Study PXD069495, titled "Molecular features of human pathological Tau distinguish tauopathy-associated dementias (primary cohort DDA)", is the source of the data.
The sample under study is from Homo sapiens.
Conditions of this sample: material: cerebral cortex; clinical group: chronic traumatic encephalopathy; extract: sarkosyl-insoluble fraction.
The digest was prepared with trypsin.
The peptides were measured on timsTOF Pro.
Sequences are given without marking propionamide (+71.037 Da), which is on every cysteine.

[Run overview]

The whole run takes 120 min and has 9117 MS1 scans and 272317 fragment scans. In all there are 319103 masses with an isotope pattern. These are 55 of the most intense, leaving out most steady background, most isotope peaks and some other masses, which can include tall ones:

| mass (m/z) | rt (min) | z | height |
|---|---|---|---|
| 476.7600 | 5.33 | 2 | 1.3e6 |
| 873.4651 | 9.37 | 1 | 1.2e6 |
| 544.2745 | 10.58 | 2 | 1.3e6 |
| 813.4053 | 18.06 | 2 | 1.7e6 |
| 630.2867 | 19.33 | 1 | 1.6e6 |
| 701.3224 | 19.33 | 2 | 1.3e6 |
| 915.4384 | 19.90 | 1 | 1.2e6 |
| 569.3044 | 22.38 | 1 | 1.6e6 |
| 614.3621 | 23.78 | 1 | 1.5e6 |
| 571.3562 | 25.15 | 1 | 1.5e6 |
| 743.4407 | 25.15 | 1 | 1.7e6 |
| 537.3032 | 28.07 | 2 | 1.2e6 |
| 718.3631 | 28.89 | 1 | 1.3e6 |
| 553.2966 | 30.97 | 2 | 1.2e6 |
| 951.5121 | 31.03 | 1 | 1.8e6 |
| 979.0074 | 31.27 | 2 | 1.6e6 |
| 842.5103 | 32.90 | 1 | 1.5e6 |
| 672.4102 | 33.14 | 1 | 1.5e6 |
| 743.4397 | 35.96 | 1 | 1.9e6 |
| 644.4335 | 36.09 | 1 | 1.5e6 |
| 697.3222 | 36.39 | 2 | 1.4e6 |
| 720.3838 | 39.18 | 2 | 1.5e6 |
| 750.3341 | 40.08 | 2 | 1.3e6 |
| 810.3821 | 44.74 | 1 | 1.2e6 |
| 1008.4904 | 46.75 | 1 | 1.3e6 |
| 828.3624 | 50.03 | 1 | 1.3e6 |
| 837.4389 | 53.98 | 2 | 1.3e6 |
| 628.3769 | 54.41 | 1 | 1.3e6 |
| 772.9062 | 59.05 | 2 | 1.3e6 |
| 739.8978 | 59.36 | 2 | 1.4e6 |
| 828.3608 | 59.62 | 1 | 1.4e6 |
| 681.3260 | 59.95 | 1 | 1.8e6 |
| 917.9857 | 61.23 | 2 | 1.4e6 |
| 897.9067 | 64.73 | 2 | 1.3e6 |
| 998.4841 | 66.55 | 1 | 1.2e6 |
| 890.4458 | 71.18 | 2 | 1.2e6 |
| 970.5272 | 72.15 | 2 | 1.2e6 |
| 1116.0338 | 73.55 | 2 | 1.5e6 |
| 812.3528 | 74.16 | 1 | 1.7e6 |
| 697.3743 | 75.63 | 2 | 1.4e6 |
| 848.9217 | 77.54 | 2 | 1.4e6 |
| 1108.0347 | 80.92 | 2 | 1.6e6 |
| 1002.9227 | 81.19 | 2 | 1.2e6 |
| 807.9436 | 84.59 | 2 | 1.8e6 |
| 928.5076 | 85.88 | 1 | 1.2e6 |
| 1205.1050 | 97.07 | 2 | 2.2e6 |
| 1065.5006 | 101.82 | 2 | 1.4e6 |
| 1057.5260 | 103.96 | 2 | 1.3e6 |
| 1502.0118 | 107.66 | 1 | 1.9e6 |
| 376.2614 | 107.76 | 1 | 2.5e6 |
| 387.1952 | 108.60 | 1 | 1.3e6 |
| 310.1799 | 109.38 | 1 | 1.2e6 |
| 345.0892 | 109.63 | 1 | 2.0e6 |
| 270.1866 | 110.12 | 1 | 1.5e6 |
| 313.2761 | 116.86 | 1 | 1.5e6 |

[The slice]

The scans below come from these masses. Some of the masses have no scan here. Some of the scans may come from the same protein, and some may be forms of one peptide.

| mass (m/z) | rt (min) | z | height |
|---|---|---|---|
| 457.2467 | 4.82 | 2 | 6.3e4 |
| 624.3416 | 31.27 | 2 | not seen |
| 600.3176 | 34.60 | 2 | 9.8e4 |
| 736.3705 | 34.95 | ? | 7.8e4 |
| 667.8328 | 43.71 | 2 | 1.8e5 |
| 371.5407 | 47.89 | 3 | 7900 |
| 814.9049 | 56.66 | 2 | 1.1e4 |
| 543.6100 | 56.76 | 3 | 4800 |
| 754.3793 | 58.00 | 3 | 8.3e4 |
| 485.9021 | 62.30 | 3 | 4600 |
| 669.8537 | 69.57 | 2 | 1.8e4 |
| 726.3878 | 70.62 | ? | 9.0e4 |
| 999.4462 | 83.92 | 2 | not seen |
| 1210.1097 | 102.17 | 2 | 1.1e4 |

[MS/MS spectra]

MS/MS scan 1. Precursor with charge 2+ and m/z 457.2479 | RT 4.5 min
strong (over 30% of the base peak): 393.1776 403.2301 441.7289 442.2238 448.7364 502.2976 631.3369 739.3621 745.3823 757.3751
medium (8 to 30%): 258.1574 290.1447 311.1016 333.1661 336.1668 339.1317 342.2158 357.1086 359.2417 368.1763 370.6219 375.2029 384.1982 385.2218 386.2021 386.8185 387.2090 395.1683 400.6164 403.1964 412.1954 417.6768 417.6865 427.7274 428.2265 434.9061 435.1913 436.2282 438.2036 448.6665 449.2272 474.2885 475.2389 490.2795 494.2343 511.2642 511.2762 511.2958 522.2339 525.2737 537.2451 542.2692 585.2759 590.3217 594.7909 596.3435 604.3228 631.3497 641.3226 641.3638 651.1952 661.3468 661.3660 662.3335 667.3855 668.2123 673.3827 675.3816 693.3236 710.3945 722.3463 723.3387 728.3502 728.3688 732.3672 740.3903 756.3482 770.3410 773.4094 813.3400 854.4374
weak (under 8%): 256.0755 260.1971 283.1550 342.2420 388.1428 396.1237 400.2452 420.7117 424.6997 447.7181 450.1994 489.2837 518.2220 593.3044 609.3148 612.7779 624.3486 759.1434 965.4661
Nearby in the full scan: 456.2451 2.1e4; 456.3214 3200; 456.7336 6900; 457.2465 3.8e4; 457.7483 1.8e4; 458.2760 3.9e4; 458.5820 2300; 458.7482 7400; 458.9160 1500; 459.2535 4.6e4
Candidate: unassigned

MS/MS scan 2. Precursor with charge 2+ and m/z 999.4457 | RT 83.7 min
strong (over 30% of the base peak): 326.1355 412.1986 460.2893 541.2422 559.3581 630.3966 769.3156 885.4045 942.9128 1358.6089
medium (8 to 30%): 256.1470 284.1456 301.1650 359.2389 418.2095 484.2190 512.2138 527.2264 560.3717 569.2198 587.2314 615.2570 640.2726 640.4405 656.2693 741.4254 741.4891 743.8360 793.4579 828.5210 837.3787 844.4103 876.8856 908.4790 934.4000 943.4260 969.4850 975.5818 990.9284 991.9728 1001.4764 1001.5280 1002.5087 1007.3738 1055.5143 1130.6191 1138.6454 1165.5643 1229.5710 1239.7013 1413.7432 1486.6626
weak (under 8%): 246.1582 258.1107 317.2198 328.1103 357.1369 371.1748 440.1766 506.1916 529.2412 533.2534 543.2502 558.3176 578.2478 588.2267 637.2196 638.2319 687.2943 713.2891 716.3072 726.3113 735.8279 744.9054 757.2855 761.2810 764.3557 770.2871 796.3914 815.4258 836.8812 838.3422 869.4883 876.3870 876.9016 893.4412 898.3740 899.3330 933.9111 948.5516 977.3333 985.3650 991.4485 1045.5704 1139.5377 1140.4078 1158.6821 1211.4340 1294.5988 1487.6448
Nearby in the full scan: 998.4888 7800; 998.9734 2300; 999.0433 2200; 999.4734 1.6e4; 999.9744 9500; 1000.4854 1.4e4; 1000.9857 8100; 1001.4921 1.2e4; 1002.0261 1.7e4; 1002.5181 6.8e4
Candidate: [+42.0106]-ADPWQECM[+15.9949]DYAVTLAR
Certainty: near certain
Marked peaks: y2 at 246.1582, y3 at 359.2389, y4 at 460.2893, y5 at 559.3581, y6 at 630.3966, y7 at 793.4579, y8 at 908.4790, y9 at 1055.5143, y10 at 1229.5710, y11 at 1358.6089, y12 at 1486.6626, y12²⁺ at 743.8360, y13²⁺ at 836.8812, y14²⁺ at 885.4045, y15²⁺ at 942.9128, b3 at 326.1355, b4 at 512.2138, b5 at 640.2726, b6 at 769.3156, y10-CH4SO at 1165.5643, y14-H2O²⁺ at 876.3870, y14-NH3²⁺ at 876.8856, y15-H2O²⁺ at 933.9111, y15-NH3²⁺ at 934.4000, a4 at 484.2190, precursor-NH3²⁺ at 990.9284, internal-QE at 258.1107, internal-PWQ at 412.1986, internal-DPWQ at 527.2264, internal-PWQE at 541.2422, y13²⁺ M+1 at 837.3787

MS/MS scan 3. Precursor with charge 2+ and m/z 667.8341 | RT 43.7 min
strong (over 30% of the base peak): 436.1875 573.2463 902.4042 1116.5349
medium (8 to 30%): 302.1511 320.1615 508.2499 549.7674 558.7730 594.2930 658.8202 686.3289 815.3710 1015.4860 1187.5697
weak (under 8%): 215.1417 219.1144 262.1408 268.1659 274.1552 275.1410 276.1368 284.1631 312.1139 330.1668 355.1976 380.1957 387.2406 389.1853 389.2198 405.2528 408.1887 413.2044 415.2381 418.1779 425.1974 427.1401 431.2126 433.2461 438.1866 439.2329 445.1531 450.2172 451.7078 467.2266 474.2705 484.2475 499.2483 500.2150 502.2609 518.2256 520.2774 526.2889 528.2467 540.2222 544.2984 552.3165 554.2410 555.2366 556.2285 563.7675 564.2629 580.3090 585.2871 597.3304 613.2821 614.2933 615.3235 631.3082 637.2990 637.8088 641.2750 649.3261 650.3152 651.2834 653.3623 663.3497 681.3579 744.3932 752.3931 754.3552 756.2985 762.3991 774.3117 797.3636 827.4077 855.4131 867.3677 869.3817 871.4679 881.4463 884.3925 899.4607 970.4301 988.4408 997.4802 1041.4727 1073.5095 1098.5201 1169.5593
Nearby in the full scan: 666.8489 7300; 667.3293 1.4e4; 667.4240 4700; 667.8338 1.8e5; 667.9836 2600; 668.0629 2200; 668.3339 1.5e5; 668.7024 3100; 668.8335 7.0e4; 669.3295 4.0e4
Candidate: not identified

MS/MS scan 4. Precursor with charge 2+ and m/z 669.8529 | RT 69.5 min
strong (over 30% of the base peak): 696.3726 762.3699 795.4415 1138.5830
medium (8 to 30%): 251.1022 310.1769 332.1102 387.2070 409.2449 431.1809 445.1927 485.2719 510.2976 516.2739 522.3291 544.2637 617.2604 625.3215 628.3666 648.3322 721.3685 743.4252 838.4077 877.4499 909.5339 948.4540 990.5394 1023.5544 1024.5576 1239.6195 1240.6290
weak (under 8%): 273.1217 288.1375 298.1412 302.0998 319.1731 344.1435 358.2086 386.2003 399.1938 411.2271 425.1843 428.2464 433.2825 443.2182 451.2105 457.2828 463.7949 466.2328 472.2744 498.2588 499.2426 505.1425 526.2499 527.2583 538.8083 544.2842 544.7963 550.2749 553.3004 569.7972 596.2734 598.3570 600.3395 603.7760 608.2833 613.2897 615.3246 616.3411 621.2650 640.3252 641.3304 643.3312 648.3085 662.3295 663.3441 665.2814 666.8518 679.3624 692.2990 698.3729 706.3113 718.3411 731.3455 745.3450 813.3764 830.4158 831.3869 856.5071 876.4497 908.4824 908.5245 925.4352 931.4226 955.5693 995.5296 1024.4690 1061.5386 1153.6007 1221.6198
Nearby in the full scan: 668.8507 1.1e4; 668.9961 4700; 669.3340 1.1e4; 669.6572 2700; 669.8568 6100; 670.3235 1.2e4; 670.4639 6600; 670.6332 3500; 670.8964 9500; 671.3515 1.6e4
Candidate: VTDDLVCLVYK
Certainty: near certain
Marked peaks: y2 at 310.1769, y3 at 409.2449, y4 at 522.3291, y5 at 696.3726, y6 at 795.4415, y7 at 908.5245, y8 at 1023.5544, y9 at 1138.5830, y9²⁺ at 569.7972, y10 at 1239.6195, b4 at 431.1809, b5 at 544.2637, b6 at 643.3312, y10-H2O at 1221.6198, b3-H2O at 298.1412, b5-H2O at 526.2499, b6-H2O at 625.3215, internal-TDD at 332.1102, internal-DDL at 344.1435, internal-LVC at 387.2070, internal-TDDL at 445.1927

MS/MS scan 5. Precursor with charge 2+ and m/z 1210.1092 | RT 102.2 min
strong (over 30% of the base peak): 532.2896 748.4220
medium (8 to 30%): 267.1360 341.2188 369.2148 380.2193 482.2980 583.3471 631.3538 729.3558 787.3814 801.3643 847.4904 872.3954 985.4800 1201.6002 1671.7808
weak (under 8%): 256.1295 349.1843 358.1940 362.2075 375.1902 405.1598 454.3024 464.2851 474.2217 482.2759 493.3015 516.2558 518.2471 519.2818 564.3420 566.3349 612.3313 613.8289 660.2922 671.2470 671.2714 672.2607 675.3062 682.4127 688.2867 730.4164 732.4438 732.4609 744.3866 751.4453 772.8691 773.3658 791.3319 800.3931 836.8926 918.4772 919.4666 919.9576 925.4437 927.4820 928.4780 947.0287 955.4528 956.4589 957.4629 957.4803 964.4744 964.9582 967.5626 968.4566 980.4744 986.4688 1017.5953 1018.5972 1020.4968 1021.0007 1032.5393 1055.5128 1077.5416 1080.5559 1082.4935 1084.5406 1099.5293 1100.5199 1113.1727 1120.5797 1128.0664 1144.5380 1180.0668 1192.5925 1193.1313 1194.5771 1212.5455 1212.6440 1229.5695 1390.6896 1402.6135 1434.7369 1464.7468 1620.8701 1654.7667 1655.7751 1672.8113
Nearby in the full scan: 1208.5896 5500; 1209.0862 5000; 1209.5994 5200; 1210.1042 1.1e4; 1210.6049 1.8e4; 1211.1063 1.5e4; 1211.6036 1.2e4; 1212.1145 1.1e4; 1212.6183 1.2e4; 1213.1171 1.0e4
Candidate: LSEDENLALNECGLVPSALLTF
Certainty: near certain
Marked peaks: y2 at 267.1360, y3 at 380.2193, y4 at 493.3015, y5 at 564.3420, y7 at 748.4220, y8 at 847.4904, y10 at 1017.5953, y13 at 1434.7369, b6 at 688.2867, b7 at 801.3643, b8 at 872.3954, b9 at 985.4800, b10 at 1099.5293, b12 at 1402.6135, b15 at 1671.7808, y3-H2O at 362.2075, y7-H2O at 730.4164, b6-NH3 at 671.2470, b9-NH3 at 968.4566, b10-NH3 at 1082.4935, b15-NH3 at 1654.7667, a7 at 773.3658, precursor-NH3²⁺ at 1201.6002, internal-PSA at 256.1295, internal-PSAL at 369.2148, internal-PSALL at 482.2980, internal-PSALLT at 583.3471, y10 M+1 at 1018.5972

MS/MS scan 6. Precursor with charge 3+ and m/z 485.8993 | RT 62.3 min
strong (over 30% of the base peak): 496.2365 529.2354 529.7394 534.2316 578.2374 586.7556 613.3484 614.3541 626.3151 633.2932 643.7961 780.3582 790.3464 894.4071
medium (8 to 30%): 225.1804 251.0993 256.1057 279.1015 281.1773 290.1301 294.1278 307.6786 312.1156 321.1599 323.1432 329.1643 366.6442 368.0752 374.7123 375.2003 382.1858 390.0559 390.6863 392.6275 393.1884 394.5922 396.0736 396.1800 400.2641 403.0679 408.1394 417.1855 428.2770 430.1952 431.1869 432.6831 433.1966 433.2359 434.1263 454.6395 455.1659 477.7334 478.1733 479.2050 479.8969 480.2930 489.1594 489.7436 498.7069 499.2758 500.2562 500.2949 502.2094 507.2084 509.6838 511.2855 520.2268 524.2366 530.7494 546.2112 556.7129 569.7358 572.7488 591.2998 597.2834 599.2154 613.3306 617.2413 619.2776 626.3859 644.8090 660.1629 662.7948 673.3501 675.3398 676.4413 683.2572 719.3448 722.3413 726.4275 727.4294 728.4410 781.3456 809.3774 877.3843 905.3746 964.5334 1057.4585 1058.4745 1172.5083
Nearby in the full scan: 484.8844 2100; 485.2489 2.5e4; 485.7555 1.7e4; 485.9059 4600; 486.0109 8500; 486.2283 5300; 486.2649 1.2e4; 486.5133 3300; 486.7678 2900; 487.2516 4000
Candidate: GLIDYNFHCFR
Certainty: near certain
Marked peaks: y3 at 496.2365, y4 at 633.2932, y5 at 780.3582, y5²⁺ at 390.6863, y6 at 894.4071, y7 at 1057.4585, y7²⁺ at 529.2354, y8 at 1172.5083, y8²⁺ at 586.7556, y3-NH3 at 479.2050, y6-NH3 at 877.3843, y8-NH3²⁺ at 578.2374, precursor-H2O³⁺ at 479.8969, y7²⁺ M+1 at 529.7394

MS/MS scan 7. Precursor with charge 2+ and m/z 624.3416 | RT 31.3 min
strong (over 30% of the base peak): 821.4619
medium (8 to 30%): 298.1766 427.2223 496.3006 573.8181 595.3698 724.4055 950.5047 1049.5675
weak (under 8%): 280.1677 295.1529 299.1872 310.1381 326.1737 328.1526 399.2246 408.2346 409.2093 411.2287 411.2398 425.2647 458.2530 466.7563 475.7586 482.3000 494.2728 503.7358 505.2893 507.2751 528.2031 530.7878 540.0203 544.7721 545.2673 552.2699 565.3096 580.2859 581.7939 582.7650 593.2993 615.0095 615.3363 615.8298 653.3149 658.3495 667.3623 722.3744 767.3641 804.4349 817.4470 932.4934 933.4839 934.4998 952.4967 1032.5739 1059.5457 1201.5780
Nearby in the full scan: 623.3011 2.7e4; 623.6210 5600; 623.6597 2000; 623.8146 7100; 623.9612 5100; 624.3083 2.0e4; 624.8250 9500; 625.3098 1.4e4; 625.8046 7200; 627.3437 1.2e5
Candidate: TPVEPEVAIHR
Certainty: near certain
Marked peaks: y3 at 425.2647, y4 at 496.3006, y5 at 595.3698, y6 at 724.4055, y7 at 821.4619, y7²⁺ at 411.2398, y8 at 950.5047, y8²⁺ at 475.7586, y9 at 1049.5675, y10²⁺ at 573.8181, b3 at 298.1766, b4 at 427.2223, b6 at 653.3149, y2-NH3 at 295.1529, y3-NH3 at 408.2346, y7-NH3 at 804.4349, y8-H2O at 932.4934, y8-NH3 at 933.4839, y8-H2O²⁺ at 466.7563, y10-NH3²⁺ at 565.3096, b3-H2O at 280.1677, b4-H2O at 409.2093, a4 at 399.2246, precursor-H2O²⁺ at 615.3363, precursor-NH3²⁺ at 615.8298, internal-PVE at 326.1737, internal-PVEPE at 552.2699

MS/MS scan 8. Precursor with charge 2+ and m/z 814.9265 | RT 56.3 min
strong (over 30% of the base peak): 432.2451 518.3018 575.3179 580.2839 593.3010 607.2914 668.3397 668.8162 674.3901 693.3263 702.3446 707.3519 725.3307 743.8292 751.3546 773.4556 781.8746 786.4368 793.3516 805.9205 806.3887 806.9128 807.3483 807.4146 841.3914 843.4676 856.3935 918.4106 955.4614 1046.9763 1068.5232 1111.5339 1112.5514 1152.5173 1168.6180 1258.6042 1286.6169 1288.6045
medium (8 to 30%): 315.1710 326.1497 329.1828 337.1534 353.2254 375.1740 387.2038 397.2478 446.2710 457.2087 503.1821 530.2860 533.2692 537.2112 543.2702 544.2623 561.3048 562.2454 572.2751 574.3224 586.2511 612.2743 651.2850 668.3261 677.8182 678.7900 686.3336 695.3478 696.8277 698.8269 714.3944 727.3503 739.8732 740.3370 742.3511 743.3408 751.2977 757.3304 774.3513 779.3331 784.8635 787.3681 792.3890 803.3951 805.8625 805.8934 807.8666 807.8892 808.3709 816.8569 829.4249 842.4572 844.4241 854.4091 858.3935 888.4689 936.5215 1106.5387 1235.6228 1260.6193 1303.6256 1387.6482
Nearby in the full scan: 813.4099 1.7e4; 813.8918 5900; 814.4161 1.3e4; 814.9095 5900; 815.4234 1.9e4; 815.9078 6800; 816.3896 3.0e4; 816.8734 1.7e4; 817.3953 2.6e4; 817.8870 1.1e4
Candidate: KIEFGVVYSCVEGK
Certainty: near certain
Marked peaks: y4 at 432.2451, y6 at 693.3263, y7 at 856.3935, y8 at 955.4614, y10 at 1111.5339, y11 at 1258.6042, y12 at 1387.6482, b4 at 518.3018, b5 at 575.3179, b6 at 674.3901, b7 at 773.4556, b8 at 936.5215, y3-H2O at 315.1710, y13-NH3²⁺ at 742.3511, b3-H2O at 353.2254, precursor-H2O²⁺ at 805.9205

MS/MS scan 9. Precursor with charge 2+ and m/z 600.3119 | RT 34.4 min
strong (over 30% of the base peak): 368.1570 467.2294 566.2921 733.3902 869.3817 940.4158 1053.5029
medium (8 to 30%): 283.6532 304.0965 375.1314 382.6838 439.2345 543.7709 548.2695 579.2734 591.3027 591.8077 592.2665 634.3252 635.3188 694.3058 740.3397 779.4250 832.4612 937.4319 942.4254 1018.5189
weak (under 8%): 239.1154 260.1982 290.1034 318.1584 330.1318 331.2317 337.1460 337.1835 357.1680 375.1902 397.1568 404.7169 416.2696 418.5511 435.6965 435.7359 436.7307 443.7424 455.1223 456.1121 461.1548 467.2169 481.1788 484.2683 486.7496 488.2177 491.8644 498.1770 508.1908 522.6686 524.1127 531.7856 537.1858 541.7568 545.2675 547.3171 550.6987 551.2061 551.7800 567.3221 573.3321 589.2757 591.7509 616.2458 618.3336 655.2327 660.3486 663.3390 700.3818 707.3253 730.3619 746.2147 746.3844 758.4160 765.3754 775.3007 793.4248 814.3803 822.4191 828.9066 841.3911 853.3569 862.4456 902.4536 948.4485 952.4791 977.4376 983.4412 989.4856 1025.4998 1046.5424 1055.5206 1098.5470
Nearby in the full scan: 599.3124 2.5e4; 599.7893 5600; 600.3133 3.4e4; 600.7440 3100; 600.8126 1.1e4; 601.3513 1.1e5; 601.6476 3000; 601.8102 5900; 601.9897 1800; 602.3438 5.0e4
Candidate: QAGE[-18.0106]VVCEAIK
Certainty: long shot
Marked peaks: y2 at 260.1982, y3 at 331.2317, y5 at 634.3252, y6 at 733.3902, y7 at 832.4612, b4 at 368.1570, b5 at 467.2294, b6 at 566.2921, b7 at 740.3397, b8 at 869.3817, b9 at 940.4158, b10 at 1053.5029, b3-H2O at 239.1154, a8 at 841.3911, precursor-H2O²⁺ at 591.3027, internal-CE at 304.0965, internal-CEA at 375.1314, internal-CEAI at 488.2177

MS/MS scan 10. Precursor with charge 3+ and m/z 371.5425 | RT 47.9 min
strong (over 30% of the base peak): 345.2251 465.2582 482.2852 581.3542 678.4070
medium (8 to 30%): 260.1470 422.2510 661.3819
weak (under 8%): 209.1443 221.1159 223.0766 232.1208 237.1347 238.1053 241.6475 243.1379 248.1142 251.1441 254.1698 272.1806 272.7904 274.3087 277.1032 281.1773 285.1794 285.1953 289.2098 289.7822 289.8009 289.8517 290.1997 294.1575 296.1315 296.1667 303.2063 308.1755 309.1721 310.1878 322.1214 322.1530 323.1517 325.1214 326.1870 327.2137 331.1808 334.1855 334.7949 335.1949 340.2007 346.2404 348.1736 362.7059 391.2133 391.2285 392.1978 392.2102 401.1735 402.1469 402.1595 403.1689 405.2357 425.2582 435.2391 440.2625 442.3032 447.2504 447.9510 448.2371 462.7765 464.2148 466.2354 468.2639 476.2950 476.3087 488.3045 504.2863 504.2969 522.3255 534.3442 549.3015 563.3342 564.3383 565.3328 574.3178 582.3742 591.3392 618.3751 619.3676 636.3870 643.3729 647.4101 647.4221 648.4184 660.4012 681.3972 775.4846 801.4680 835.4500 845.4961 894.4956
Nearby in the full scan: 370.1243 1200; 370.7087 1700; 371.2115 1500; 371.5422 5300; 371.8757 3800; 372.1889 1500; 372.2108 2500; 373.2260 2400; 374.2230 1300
Candidate: FCIPVHGIR
Certainty: near certain
Marked peaks: y3 at 345.2251, y4 at 482.2852, y4²⁺ at 241.6475, y5 at 581.3542, y6 at 678.4070, b2 at 322.1214, y3-H2O at 327.2137, y4-NH3 at 465.2582, y6-NH3 at 661.3819, internal-VH at 237.1347, internal-VHG at 294.1575, internal-HGI at 308.1755, internal-PVHG at 391.2133, internal-PVHGI at 504.2969

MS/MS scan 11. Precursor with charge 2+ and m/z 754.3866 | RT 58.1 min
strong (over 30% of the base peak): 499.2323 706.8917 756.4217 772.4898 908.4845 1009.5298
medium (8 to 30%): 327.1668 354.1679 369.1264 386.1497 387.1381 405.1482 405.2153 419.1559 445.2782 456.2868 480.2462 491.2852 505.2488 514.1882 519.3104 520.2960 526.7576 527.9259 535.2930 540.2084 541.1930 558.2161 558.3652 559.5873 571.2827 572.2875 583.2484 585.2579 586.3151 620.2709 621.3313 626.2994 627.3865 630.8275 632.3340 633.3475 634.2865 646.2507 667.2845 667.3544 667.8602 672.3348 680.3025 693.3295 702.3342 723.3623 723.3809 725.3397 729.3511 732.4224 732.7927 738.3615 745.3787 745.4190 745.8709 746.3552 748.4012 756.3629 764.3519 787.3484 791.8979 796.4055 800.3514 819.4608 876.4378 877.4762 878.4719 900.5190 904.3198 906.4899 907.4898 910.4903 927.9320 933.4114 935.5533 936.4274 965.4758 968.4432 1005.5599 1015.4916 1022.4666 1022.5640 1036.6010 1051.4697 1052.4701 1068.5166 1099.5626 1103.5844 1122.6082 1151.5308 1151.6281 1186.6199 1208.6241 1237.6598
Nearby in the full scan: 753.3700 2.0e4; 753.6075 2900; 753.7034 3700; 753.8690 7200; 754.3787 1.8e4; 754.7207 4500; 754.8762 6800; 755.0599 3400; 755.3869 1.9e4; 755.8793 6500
Candidate: CPNLTYLNLSGNK
Certainty: near certain
Marked peaks: y4 at 405.2153, y6 at 632.3340, y7 at 745.4190, y8 at 908.4845, y9 at 1009.5298, y10 at 1122.6082, y12²⁺ at 667.3544, b3 at 386.1497, b4 at 499.2323, b7 at 876.4378, b3-NH3 at 369.1264, b5-NH3 at 583.2484, precursor-H2O²⁺ at 745.3787, precursor-NH3²⁺ at 745.8709, internal-LTYL at 491.2852, y12²⁺ M+1 at 667.8602

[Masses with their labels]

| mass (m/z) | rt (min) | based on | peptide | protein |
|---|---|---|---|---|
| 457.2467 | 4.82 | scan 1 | unlabelled | - |
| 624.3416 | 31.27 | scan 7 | TPVEPEVAIHR | RPS20 |
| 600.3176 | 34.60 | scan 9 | QAGE[-18.0106]VVCEAIK (only a guess) | IMPA1, if the peptide is right |
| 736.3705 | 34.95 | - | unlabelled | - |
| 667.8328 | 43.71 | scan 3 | unlabelled | - |
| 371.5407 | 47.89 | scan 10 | FCIPVHGIR | IMPA1 |
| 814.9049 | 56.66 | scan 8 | KIEFGVVYSCVEGK | IMPA1 |
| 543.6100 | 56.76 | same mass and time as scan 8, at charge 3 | KIEFGVVYSCVEGK | IMPA1 |
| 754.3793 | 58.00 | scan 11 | CPNLTYLNLSGNK | ANP32E |
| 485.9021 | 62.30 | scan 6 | GLIDYNFHCFR | RRAGC (or a close relative) |
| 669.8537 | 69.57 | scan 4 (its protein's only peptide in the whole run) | VTDDLVCLVYK | SRP9 (rests on one peptide) |
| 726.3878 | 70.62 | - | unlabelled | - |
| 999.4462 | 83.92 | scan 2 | [+42.0106]-ADPWQECM[+15.9949]DYAVTLAR | IMPA1 |
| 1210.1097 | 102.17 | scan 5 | LSEDENLALNECGLVPSALLTF | UBXN6 |

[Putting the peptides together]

- Scans 2, 8 and 10: 3 peptides of Inositol monophosphatase 1 (IMPA1, P29218). These scans cover residues 2-17, 116-129 and 183-191 of its 277 residues. Scan 9 may belong here too.